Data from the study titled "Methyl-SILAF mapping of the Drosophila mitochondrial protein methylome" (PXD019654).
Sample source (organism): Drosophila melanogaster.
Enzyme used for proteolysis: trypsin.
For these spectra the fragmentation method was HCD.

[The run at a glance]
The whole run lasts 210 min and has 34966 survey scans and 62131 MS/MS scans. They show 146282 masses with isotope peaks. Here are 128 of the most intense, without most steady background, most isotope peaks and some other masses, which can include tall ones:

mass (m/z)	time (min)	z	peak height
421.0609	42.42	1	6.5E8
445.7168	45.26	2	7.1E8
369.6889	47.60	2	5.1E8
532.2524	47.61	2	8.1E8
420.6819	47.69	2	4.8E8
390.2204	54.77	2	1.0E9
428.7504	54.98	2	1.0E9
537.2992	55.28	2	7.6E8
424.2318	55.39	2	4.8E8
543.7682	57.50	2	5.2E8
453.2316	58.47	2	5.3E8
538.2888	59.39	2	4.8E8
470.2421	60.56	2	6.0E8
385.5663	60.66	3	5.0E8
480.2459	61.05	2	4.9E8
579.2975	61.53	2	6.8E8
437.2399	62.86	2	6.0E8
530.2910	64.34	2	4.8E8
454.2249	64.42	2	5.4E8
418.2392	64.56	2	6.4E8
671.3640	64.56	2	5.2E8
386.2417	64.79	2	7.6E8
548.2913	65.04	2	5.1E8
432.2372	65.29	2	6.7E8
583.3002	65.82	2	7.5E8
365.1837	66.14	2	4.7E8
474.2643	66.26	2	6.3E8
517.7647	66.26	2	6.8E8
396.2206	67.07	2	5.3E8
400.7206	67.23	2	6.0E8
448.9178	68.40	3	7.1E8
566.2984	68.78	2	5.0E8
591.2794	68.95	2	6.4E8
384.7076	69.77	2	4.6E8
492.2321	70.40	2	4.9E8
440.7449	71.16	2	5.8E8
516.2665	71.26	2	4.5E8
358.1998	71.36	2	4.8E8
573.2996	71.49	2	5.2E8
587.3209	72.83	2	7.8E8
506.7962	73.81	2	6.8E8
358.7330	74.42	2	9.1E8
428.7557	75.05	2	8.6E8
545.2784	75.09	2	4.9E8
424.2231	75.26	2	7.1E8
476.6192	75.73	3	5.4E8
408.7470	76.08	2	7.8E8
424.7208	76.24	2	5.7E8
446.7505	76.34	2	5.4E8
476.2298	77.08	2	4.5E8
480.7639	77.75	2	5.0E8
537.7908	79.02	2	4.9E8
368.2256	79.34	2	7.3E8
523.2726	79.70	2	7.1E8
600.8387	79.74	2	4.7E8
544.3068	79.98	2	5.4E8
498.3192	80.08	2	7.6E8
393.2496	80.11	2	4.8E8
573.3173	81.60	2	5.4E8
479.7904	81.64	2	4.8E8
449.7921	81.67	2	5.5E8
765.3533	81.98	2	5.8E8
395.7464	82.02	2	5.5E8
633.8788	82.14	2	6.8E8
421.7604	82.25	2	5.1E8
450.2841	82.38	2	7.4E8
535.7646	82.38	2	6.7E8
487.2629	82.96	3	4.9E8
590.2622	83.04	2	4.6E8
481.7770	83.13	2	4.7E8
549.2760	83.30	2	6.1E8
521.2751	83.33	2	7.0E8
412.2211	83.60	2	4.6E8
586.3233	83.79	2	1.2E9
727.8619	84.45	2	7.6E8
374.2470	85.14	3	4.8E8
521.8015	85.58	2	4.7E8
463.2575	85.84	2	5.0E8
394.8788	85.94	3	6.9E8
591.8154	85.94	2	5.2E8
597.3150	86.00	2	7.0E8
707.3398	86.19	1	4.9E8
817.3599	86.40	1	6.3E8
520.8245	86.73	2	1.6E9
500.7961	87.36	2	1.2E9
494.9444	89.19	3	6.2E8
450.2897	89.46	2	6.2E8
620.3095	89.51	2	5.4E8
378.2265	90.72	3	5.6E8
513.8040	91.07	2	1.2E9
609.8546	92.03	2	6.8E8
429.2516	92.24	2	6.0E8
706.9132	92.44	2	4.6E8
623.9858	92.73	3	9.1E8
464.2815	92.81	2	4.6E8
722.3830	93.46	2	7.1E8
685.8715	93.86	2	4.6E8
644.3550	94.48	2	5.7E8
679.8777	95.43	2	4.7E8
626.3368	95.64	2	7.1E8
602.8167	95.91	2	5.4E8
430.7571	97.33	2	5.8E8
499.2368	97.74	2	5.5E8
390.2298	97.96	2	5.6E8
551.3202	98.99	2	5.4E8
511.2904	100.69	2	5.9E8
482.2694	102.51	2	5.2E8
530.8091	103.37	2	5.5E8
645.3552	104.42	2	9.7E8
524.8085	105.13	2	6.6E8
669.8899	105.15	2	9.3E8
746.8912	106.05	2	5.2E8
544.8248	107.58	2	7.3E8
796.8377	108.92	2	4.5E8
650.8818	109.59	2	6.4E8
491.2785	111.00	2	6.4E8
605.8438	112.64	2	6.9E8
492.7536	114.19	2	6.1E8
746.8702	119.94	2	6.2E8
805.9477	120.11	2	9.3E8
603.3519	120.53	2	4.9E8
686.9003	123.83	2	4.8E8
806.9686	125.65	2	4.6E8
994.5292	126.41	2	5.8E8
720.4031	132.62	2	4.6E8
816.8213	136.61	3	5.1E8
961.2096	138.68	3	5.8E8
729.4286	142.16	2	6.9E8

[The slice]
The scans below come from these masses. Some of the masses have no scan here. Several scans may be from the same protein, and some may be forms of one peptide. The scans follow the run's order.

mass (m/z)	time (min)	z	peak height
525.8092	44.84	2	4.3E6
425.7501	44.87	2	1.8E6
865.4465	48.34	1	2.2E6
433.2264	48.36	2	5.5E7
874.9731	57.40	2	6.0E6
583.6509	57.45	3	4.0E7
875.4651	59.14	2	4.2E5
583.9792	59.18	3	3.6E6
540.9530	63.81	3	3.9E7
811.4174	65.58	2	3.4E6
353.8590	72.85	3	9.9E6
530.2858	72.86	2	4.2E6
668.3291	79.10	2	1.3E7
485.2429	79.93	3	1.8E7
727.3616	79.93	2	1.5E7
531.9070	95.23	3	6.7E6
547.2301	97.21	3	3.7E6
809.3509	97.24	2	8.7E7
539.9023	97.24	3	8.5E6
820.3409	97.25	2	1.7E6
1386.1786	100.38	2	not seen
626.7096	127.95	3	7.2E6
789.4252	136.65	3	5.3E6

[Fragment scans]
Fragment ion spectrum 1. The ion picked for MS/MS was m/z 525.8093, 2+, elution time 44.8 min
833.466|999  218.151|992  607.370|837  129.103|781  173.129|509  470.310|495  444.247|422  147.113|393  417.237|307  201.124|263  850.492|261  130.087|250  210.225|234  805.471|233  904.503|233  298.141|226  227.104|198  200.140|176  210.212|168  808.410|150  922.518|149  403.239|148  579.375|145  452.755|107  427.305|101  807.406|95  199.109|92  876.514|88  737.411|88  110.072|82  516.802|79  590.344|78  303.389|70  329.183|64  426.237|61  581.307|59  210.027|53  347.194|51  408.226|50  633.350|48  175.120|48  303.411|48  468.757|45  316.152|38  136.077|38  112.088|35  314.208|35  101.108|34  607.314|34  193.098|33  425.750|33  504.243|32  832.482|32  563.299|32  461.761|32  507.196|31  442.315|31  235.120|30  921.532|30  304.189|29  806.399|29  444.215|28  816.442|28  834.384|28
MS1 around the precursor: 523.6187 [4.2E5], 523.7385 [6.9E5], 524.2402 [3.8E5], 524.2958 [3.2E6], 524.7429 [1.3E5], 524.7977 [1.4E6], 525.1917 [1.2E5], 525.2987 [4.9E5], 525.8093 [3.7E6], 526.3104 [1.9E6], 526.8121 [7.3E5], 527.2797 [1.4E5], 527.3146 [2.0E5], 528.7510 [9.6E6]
Match: SLLRHPEAK 99%
From: 2-oxoglutarate dehydrogenase, mitochondrial (Ogdh1, A8JNU6)
Peaks accounted for: 101.11 (immonium K), 110.07 (immonium H), 112.09 (immonium R-NH3), 129.10 (y1-H2O), 130.09 (y1-NH3), 147.11 (y1), 173.13 (a2), 199.11 (internal PE-CO), 200.14 (y2-H2O), 201.12 (b2), 218.15 (y2), 227.10 (internal PE), 235.12 (internal HP), 298.14 (internal PEA), 304.19 (b5^2+), 314.21 (b3), 329.18 (y3-H2O), 347.19 (y3), 417.24 (b7^2+), 425.75 (y7^2+), 426.24 (y4-H2O), 442.32 (a4), 444.25 (y4), 452.76 (b8^2+), 470.31 (b4), 516.80 (parent-H2O^2+), 563.30 (y5-H2O), 579.38 (a5), 581.31 (y5), 590.34 (b5-NH3), 607.37 (b5), 737.41 (y6), 805.47 (a7), 816.44 (b7-NH3), 832.48 (y7-H2O), 833.47 (b7), 850.49 (y7), 876.51 (a8), 904.50 (b8)

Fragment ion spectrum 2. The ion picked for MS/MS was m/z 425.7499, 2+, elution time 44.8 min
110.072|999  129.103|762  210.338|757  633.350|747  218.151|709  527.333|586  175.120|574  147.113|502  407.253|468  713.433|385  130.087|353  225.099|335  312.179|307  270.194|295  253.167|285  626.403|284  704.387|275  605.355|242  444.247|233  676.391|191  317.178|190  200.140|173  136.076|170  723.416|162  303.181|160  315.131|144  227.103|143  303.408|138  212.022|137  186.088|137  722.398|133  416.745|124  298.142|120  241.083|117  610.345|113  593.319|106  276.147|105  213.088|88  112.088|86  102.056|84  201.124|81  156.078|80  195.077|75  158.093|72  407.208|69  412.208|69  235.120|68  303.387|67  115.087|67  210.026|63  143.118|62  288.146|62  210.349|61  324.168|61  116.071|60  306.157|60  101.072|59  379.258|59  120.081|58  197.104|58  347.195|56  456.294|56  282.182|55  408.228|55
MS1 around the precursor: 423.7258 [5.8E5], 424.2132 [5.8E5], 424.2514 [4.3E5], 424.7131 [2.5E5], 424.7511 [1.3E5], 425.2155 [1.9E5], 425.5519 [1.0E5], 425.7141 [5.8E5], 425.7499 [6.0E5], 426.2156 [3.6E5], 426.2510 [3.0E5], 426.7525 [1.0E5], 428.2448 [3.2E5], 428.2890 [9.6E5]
Against scan 1, the neutral mass is about 200.12 Da lighter. The two peak together, so the shorter may have broken off the longer in the ion source. The peaks in common include that scan's y1, y2, y3 and y4. Moved by the same mass, divided by the ion's charge: that scan's b4 to 270.19 (b2 here), b5 to 407.25 (b3 here), b7 to 633.35 (b5 here), b7^2+ to 317.18 (b5^2+ here), b8 to 704.39 (b6 here).
Match: LRHPEAK 98%
From: 2-oxoglutarate dehydrogenase, mitochondrial (Ogdh1, A8JNU6)
Peaks accounted for: 102.06 (immonium E), 110.07 (immonium H), 112.09 (immonium R-NH3), 129.10 (y1-H2O), 130.09 (y1-NH3), 147.11 (y1), 200.14 (y2-H2O), 201.12 (y2-NH3), 218.15 (y2), 253.17 (b2-NH3), 270.19 (b2), 298.14 (internal PEA), 317.18 (b5^2+), 347.20 (y3), 379.26 (a3), 407.25 (b3), 416.75 (parent-H2O^2+), 444.25 (y4), 605.36 (a5), 633.35 (b5), 676.39 (a6), 704.39 (b6)

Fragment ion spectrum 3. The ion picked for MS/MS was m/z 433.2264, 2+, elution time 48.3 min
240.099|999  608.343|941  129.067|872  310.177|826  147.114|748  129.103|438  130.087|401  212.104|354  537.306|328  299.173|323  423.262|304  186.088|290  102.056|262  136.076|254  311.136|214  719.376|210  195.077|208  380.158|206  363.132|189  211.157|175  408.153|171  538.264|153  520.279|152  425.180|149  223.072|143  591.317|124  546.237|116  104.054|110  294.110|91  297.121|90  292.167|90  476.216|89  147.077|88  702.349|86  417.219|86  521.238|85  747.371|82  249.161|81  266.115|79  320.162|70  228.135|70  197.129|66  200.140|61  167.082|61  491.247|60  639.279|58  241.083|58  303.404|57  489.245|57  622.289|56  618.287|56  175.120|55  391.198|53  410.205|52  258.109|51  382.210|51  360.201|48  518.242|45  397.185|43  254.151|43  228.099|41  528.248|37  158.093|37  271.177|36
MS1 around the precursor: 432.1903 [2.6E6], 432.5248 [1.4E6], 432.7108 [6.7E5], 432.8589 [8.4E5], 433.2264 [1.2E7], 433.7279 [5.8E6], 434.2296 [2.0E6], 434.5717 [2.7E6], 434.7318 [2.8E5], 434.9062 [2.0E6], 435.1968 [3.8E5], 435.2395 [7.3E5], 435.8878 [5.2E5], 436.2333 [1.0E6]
Match: EQANLYK 99%
From: 2-oxoglutarate dehydrogenase, mitochondrial (Ogdh1, A8JNU6)
Peaks accounted for: 102.06 (a1), 129.10 (y1-H2O), 130.09 (y1-NH3), 136.08 (immonium Y), 147.11 (y1), 158.09 (internal AN-CO), 186.09 (internal AN), 200.14 (internal NL-CO), 228.14 (internal NL), 240.10 (b2-H2O), 241.08 (b2-NH3), 258.11 (b2), 292.17 (y2-H2O), 299.17 (internal ANL), 310.18 (y2), 311.14 (b3-H2O), 391.20 (internal NLY), 423.26 (y3), 425.18 (b4-H2O), 520.28 (y4-NH3), 537.31 (y4), 538.26 (b5-H2O), 591.32 (y5-NH3), 608.34 (y5), 719.38 (y6-NH3)
Likely interfering peptide: RMEEMEENAR [z=3] - 175.12 (y1), 360.20 (y3), 489.25 (y4), 546.24 (b4), 618.29 (y5)

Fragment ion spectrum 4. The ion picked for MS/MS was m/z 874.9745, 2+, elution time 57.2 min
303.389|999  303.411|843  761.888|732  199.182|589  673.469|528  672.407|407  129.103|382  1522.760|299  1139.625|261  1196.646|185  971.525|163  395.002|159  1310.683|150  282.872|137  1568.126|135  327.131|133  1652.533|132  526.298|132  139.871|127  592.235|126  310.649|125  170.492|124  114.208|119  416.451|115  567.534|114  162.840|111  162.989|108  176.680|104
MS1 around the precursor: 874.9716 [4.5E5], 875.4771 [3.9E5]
Match: IIPDNGPAGQNPSNVKK 90%
From: 2-oxoglutarate dehydrogenase, mitochondrial (Ogdh1, A8JNU6)
Peaks accounted for: 129.10 (y1-H2O), 199.18 (a2), 327.13 (internal PDN), 526.30 (internal PSNVK), 672.41 (y6), 761.89 (y15^2+), 971.53 (y9), 1139.63 (y11), 1196.65 (y12), 1310.68 (y13), 1522.76 (y15)

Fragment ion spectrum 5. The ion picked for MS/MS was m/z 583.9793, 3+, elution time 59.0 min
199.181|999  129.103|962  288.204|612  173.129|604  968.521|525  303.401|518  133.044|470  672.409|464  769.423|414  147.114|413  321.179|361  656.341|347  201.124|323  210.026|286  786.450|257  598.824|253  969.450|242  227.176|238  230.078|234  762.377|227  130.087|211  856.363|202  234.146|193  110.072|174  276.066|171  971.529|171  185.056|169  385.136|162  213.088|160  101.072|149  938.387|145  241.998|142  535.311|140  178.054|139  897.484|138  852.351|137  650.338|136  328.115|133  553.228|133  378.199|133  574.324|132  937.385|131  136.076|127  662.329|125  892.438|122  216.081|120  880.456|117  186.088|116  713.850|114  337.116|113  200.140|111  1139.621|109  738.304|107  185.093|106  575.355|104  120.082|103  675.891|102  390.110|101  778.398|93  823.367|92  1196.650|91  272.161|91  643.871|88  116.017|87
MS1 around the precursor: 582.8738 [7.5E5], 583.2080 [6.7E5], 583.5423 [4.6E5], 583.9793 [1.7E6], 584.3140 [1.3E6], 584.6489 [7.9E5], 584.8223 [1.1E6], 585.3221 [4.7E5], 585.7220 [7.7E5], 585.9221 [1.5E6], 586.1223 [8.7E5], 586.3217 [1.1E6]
Relative to scan 4, the neutral mass is about 0.98 Da heavier. Shared peaks include scan 4's y6, y9, y11 and y12. Shifted by that mass, divided by the ion's charge: that scan's y15^2+ to 762.38.
Match: IIPDN[Deamidated]GPAGQNPSNVKK 99%
From: 2-oxoglutarate dehydrogenase, mitochondrial (Ogdh1, A8JNU6)
Peaks accounted for: 101.07 (immonium Q), 129.10 (y1-H2O), 130.09 (y1-NH3), 147.11 (y1), 199.18 (a2), 227.18 (b2), 328.12 (internal PDN[Deamidated]), 385.14 (internal PDN[Deamidated]G), 553.23 (internal PDN[Deamidated]GPA), 575.36 (y5), 598.82 (y12^2+), 656.34 (y13^2+), 672.41 (y6), 713.85 (y14^2+), 762.38 (y15^2+), 769.42 (y7-NH3), 786.45 (y7), 897.48 (y8-NH3), 971.53 (y9), 1139.62 (y11), 1196.65 (y12)

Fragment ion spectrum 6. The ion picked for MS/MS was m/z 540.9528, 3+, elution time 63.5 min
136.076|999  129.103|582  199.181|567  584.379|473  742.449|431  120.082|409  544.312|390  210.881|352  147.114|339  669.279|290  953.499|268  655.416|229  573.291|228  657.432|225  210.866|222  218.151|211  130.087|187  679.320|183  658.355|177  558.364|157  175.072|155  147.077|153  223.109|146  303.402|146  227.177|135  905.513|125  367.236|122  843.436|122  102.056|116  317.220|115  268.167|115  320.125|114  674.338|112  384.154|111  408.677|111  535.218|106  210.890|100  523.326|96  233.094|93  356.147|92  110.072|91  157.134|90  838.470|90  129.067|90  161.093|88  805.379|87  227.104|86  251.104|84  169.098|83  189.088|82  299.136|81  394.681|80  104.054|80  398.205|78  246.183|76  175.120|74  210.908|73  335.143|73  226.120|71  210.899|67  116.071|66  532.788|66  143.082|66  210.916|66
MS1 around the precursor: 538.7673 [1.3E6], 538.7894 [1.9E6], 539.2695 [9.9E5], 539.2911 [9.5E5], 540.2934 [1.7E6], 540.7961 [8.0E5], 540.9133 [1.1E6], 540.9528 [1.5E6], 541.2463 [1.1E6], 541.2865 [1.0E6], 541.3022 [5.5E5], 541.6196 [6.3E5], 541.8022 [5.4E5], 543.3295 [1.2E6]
Match: IIPDNGPAGQNPSNVK 90%
From: 2-oxoglutarate dehydrogenase, mitochondrial (Ogdh1, A8JNU6)
Peaks accounted for: 129.10 (y1-H2O), 130.09 (y1-NH3), 147.11 (y1), 199.18 (a2), 227.18 (b2), 246.18 (y2), 544.31 (y5), 658.36 (y6), 843.44 (y8)

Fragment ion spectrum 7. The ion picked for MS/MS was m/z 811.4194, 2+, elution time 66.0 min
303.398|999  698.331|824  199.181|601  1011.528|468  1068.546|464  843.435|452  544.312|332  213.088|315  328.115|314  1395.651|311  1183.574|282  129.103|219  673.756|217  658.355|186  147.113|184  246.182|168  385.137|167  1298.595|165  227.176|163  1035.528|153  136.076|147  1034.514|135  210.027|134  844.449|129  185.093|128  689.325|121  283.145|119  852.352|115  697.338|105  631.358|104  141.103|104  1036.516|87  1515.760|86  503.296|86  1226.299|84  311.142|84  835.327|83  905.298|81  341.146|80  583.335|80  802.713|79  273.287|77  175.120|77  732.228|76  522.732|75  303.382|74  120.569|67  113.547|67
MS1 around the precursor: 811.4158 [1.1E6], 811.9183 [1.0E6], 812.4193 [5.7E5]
Relative to scan 6, the neutral mass is about 0.99 Da heavier. Shared peaks include scan 6's b2, y1, y2, y5, y6 and y8.
Match: IIPDN[Deamidated]GPAGQNPSNVK 99%
From: 2-oxoglutarate dehydrogenase, mitochondrial (Ogdh1, A8JNU6)
Peaks accounted for: 129.10 (y1-H2O), 147.11 (y1), 185.09 (internal PS), 199.18 (a2), 213.09 (internal PD), 227.18 (b2), 246.18 (y2), 328.12 (internal PDN[Deamidated]), 341.15 (internal N[Deamidated]GPA), 385.14 (internal PDN[Deamidated]G), 544.31 (y5), 658.36 (y6), 689.33 (y14-H2O^2+), 698.33 (y14^2+), 843.44 (y8), 1011.53 (y10), 1068.55 (y11), 1183.57 (y12), 1298.60 (y13), 1395.65 (y14)

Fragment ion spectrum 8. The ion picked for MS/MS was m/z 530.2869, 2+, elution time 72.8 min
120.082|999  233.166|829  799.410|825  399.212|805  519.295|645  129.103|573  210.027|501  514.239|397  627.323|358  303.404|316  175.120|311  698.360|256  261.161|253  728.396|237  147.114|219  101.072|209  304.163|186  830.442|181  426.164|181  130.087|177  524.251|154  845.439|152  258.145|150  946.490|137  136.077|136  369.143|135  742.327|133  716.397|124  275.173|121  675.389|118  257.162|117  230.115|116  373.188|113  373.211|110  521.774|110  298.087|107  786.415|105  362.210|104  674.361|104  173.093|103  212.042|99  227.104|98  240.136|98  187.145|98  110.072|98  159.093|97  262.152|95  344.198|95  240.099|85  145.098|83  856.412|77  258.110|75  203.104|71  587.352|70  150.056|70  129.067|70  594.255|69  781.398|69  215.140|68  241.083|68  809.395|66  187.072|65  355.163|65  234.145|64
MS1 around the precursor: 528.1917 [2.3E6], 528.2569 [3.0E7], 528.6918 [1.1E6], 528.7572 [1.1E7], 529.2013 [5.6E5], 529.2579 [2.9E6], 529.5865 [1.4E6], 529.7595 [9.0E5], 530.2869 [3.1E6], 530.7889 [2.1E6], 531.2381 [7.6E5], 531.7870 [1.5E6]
Match: FLTALN[Deamidated]HSR 99%
From: 2-oxoglutarate dehydrogenase, mitochondrial (Ogdh1, A8JNU6)
Peaks accounted for: 110.07 (immonium H), 120.08 (immonium F), 145.10 (internal TA-CO), 173.09 (internal TA), 175.12 (y1), 187.15 (internal LT-CO), 215.14 (internal LT), 233.17 (a2), 261.16 (b2), 262.15 (y2), 344.20 (b3-H2O), 362.21 (b3), 399.21 (y3), 514.24 (y4), 521.77 (parent-NH3^2+), 627.32 (y5), 698.36 (y6), 781.40 (b7-NH3), 799.41 (y7)

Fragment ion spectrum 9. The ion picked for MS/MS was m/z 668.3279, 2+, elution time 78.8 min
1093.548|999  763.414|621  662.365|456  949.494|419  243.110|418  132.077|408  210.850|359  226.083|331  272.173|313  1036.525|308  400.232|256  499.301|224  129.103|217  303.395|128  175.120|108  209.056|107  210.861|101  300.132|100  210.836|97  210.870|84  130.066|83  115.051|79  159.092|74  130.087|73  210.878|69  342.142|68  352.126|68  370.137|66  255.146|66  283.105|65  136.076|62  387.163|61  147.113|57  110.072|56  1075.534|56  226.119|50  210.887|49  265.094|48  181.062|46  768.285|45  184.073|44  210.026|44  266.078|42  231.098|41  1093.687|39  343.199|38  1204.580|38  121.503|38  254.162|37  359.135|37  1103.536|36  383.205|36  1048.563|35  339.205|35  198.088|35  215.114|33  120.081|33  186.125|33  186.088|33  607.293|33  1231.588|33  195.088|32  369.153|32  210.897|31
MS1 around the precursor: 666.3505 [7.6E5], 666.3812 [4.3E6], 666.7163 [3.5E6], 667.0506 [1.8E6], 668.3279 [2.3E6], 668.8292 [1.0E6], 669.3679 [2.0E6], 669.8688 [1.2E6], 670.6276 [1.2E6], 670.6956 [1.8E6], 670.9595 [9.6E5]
Match: NQGSWTYVQPR 99%
From: 2-oxoglutarate dehydrogenase, mitochondrial (Ogdh1, A8JNU6)
Peaks accounted for: 136.08 (immonium Y), 159.09 (immonium W), 175.12 (y1), 186.09 (internal QG), 215.11 (a2), 226.08 (b2-NH3), 226.12 (internal QP), 243.11 (b2), 254.16 (y2-H2O), 255.15 (y2-NH3), 272.17 (y2), 283.11 (b3-NH3), 300.13 (b3), 369.15 (b4-H2O), 370.14 (b4-NH3), 383.21 (y3-NH3), 387.16 (b4), 400.23 (y3), 499.30 (y4), 662.37 (y5), 763.41 (y6), 949.49 (y7), 1036.53 (y8), 1075.53 (y9-H2O), 1093.55 (y9), 1204.58 (y10-NH3)

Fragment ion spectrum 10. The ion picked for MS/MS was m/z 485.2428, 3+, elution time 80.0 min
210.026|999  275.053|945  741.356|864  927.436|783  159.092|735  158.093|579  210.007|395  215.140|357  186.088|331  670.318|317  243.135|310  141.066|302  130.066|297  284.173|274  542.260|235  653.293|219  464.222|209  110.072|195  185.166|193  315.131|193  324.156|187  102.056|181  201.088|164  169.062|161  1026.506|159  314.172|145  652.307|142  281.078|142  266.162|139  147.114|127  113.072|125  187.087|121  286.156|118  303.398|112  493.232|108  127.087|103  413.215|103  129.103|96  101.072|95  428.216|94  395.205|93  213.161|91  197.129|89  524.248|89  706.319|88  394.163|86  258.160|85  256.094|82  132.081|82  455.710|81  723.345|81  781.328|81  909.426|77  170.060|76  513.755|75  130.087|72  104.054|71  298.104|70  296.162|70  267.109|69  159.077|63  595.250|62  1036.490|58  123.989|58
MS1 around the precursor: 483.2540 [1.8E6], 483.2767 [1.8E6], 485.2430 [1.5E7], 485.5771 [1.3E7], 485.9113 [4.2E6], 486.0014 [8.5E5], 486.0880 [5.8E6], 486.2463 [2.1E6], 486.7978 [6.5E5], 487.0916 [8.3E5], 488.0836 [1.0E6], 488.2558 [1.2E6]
Match: NAELVWAQEEHK 99%
From: 2-oxoglutarate dehydrogenase, mitochondrial (Ogdh1, A8JNU6)
Peaks accounted for: 101.07 (immonium Q), 102.06 (immonium E), 110.07 (immonium H), 129.10 (y1-H2O), 130.09 (y1-NH3), 147.11 (y1), 158.09 (a2), 159.09 (immonium W), 169.06 (b2-NH3), 185.17 (internal LV-CO), 186.09 (b2), 201.09 (internal AE), 213.16 (internal LV), 215.14 (internal EL-CO), 243.14 (internal EL), 258.16 (internal VW-CO), 266.16 (y2-H2O), 267.11 (internal EH), 284.17 (y2), 286.16 (internal VW), 296.16 (internal AEL-H2O), 298.10 (b3-NH3), 314.17 (internal AEL), 315.13 (b3), 395.21 (y3-H2O), 413.22 (y3), 428.22 (b4), 455.71 (y7-NH3^2+), 464.22 (y7^2+), 513.76 (y8^2+), 524.25 (y4-H2O), 542.26 (y4), 652.31 (y5-H2O), 653.29 (y5-NH3), 670.32 (y5), 723.35 (y6-H2O), 741.36 (y6), 909.43 (y7-H2O), 927.44 (y7), 1026.51 (y8)

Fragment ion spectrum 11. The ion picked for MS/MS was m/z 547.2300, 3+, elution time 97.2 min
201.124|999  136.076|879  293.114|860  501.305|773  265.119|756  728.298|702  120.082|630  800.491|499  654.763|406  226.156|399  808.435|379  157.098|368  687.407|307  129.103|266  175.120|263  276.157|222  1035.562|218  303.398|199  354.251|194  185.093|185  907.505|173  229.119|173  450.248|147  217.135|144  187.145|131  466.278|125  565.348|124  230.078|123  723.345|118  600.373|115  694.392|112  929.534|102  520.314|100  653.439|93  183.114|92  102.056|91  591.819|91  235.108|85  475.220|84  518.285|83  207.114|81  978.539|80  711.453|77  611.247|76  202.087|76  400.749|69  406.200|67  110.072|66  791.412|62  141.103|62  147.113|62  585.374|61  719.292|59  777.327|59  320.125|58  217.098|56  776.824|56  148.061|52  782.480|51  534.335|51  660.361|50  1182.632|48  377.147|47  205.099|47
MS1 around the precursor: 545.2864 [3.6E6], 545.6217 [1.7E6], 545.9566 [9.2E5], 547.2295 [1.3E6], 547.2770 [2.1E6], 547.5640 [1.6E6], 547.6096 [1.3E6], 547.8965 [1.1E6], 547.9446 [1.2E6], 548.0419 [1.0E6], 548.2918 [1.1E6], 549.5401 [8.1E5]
Match: SPFSEMSEGSEFQR with a sodium ion in place of a proton (+21.982 Da); the site is not settled 90%
From: 2-oxoglutarate dehydrogenase, mitochondrial (Ogdh1, A8JNU6)
Peaks accounted for: 102.06 (immonium E), 120.08 (immonium F), 157.10 (a2), 175.12 (y1), 185.09 (b2), 450.25 (y3), 611.25 (y10^2+), 654.76 (y11^2+), 719.29 (y12-H2O^2+), 723.35 (y6), 728.30 (y12^2+), 776.82 (y13^2+), 777.33 (y13^2+ iso1)

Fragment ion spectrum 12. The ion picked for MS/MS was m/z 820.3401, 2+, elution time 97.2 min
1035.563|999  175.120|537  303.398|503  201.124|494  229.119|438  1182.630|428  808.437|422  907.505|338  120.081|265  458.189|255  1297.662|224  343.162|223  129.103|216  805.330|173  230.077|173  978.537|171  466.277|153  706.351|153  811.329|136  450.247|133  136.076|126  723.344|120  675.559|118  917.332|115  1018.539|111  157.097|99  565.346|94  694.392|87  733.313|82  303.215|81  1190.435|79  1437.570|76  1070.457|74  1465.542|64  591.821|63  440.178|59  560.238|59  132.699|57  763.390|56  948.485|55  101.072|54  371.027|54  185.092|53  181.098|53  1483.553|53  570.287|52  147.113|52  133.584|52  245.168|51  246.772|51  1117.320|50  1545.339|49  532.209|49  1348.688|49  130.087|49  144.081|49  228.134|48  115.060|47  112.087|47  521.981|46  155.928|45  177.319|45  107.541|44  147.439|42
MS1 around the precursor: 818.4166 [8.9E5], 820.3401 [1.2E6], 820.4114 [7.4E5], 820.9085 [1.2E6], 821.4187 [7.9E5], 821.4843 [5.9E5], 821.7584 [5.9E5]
Match: no confident match

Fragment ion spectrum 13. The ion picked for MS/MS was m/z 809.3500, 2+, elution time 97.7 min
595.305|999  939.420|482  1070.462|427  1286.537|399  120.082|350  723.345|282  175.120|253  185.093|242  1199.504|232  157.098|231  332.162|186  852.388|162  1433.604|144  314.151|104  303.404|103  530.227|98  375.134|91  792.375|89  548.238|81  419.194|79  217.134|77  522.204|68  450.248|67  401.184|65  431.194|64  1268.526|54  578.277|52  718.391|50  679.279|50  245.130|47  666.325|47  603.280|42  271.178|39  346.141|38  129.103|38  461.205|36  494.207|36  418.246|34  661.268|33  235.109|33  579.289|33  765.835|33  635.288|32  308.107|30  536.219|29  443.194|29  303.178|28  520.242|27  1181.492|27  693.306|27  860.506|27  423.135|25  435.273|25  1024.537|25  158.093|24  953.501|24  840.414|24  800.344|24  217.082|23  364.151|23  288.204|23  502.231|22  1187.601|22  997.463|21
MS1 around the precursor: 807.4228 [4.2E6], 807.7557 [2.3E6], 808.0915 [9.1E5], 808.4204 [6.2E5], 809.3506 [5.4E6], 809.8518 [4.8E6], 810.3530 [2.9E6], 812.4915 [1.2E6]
Relative to scan 11, the neutral mass is about 21.98 Da lighter. Recurring here: scan 11's b2, y1, y3 and y6. Moved by the same mass, divided by the ion's charge: that scan's y13^2+ to 765.84.
Match: SPFSEMSEGSEFQR 99%
From: 2-oxoglutarate dehydrogenase, mitochondrial (Ogdh1, A8JNU6)
Peaks accounted for: 120.08 (immonium F), 157.10 (a2), 158.09 (y1-NH3), 175.12 (y1), 185.09 (b2), 217.08 (internal SE), 217.13 (internal PF-CO), 235.11 (internal FS), 245.13 (internal PF), 303.18 (y2), 314.15 (b3-H2O), 332.16 (b3), 346.14 (internal FSE-H2O), 364.15 (internal FSE), 401.18 (b4-H2O), 419.19 (b4), 450.25 (y3), 461.21 (y8-H2O^2+), 520.24 (a5), 530.23 (b5-H2O), 548.24 (b5), 579.29 (y4), 661.27 (b6-H2O), 666.33 (y5), 679.28 (b6), 723.35 (y6), 765.84 (y13^2+), 800.34 (parent-H2O^2+), 852.39 (y7), 939.42 (y8), 1070.46 (y9), 1181.49 (y10-H2O), 1199.50 (y10), 1268.53 (y11-H2O), 1286.54 (y11), 1433.60 (y12)

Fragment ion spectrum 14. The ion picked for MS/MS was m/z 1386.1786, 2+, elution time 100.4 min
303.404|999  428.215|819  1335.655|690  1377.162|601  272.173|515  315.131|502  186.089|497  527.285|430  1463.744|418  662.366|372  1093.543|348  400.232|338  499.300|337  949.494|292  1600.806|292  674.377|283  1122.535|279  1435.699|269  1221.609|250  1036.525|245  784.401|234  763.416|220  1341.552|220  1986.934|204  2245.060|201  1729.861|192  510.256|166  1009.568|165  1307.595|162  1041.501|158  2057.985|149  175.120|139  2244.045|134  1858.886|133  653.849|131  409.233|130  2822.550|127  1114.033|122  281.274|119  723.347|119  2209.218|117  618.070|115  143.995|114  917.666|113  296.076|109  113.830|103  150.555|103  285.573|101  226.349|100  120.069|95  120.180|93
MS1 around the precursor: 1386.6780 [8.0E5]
Match: NAELVWAQEEHKNQGSWTYVQPR at M+1 99%
From: 2-oxoglutarate dehydrogenase, mitochondrial (Ogdh1, A8JNU6)
Peaks accounted for: 175.12 (y1), 186.09 (b2), 272.17 (y2), 315.13 (b3), 400.23 (y3), 428.22 (b4), 499.30 (y4), 510.26 (b5-NH3), 527.29 (b5), 662.37 (y5), 763.42 (y6), 784.40 (b7), 949.49 (y7), 1036.53 (y8), 1041.50 (b9), 1093.54 (y9), 1114.03 (y18-NH3^2+), 1122.54 (y18^2+), 1221.61 (y10), 1307.60 (b11), 1335.66 (y11), 1377.16 (parent-NH3^2+), 1435.70 (b12), 1463.74 (y12), 1600.81 (y13), 1729.86 (y14), 1858.89 (y15), 1986.93 (y16), 2057.99 (y17), 2244.05 (y18), 2245.06 (y18 iso1)

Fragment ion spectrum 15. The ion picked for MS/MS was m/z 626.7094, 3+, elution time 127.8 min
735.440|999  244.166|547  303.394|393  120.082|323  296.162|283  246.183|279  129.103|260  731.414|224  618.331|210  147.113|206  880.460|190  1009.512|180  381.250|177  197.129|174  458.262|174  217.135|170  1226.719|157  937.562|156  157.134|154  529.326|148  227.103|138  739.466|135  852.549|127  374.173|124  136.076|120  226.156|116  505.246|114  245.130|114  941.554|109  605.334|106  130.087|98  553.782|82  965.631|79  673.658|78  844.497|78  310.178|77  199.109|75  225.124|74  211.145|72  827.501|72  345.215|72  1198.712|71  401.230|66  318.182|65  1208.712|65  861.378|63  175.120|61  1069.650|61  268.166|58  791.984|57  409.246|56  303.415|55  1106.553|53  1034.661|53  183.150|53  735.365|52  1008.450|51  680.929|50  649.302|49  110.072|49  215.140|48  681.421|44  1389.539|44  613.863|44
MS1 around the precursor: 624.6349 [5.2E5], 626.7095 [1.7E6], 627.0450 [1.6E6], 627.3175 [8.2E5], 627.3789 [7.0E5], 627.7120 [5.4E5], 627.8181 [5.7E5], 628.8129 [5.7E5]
Match: [Gln->pyro-Glu]-QIALPFRKPLILC[Carbamidomethyl]TPK 99%
From: 2-oxoglutarate dehydrogenase, mitochondrial (Ogdh1, A8JNU6)
Peaks accounted for: 120.08 (immonium F), 129.10 (y1-H2O), 130.09 (y1-NH3), 147.11 (y1), 183.15 (internal LP-CO), 197.13 (a2), 199.11 (internal TP), 211.15 (internal LP), 217.14 (internal PF-CO), 225.12 (b2), 226.16 (y2-H2O), 244.17 (y2), 245.13 (internal PF), 268.17 (a3), 296.16 (b3), 345.22 (y3), 381.25 (a4), 401.23 (internal PFR), 409.25 (b4), 505.25 (y4), 529.33 (internal PFRK), 618.33 (y5), 731.41 (y6), 735.44 (y12^2+), 739.47 (internal PFRKPL), 791.98 (y13^2+), 827.50 (y14^2+), 844.50 (y7), 937.56 (b8), 941.55 (y8), 1069.65 (y9)

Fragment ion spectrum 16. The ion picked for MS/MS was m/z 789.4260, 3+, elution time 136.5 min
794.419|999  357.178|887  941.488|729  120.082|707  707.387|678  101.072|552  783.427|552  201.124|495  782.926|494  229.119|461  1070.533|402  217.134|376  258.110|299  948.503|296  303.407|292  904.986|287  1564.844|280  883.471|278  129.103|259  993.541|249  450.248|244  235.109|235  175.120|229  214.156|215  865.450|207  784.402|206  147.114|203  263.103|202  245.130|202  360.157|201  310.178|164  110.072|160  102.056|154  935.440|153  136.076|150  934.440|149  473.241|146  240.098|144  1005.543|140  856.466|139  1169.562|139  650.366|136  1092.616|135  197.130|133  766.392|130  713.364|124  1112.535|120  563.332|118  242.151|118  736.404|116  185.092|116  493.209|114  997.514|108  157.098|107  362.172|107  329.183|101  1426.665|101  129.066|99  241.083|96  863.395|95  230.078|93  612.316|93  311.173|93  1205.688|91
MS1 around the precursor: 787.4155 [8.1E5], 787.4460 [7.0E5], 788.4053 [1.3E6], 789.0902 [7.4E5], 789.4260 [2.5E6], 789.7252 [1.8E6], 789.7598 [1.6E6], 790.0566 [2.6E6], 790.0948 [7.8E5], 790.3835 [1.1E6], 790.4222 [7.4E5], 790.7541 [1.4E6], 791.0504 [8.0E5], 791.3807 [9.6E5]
Match: VEQISPFPFDLVKEQANLYK at M+1 99%
From: 2-oxoglutarate dehydrogenase, mitochondrial (Ogdh1, A8JNU6)
Peaks accounted for: 101.07 (immonium Q), 102.06 (immonium E), 120.08 (immonium F), 129.10 (y1-H2O), 136.08 (immonium Y), 147.11 (y1), 201.12 (a2), 229.12 (b2), 310.18 (y2), 329.18 (a3), 357.18 (b3), 360.16 (internal PFD), 473.24 (internal PFDL), 736.40 (y6), 782.93 (y13^2+), 783.43 (y13^2+ iso1), 856.47 (y14^2+), 865.45 (y7), 904.99 (y15^2+), 948.50 (y16^2+), 993.54 (y8), 1092.62 (y9), 1205.69 (y10), 1564.84 (y13)

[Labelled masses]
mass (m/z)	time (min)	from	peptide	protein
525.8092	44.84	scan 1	SLLRHPEAK	Ogdh1
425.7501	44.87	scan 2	LRHPEAK	Ogdh1
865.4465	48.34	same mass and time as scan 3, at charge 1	EQANLYK	Ogdh1
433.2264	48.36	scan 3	EQANLYK	Ogdh1
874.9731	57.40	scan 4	IIPDNGPAGQNPSNVKK	Ogdh1
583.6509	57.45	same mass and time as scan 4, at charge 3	IIPDNGPAGQNPSNVKK	Ogdh1
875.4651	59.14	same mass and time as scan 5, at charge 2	IIPDN[Deamidated]GPAGQNPSNVKK	Ogdh1
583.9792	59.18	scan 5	IIPDN[Deamidated]GPAGQNPSNVKK	Ogdh1
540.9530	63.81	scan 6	IIPDNGPAGQNPSNVK	Ogdh1
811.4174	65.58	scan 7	IIPDN[Deamidated]GPAGQNPSNVK	Ogdh1
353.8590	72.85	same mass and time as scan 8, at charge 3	FLTALN[Deamidated]HSR	Ogdh1
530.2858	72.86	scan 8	FLTALN[Deamidated]HSR	Ogdh1
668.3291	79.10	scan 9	NQGSWTYVQPR	Ogdh1
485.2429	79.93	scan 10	NAELVWAQEEHK	Ogdh1
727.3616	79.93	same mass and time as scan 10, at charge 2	NAELVWAQEEHK	Ogdh1
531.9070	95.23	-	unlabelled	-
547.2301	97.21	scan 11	SPFSEMSEGSEFQR, carrying a sodium ion in place of a proton (+21.982 Da) at an undetermined site	Ogdh1
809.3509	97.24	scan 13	SPFSEMSEGSEFQR	Ogdh1
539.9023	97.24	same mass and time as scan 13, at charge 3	SPFSEMSEGSEFQR	Ogdh1
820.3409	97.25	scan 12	unlabelled	-
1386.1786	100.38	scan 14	NAELVWAQEEHKNQGSWTYVQPR at M+1	Ogdh1
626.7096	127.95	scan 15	[Gln->pyro-Glu]-QIALPFRKPLILC[Carbamidomethyl]TPK	Ogdh1
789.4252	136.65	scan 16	VEQISPFPFDLVKEQANLYK at M+1	Ogdh1

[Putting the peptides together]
- Scans 1, 2, 3, 4, 5, 6, 7, 8, 9, 10, 11, 13, 14, 15 and 16: 12 peptides of 2-oxoglutarate dehydrogenase, mitochondrial (Ogdh1, A8JNU6). These scans cover residues 837-892 and 922-973 of its 1105 residues.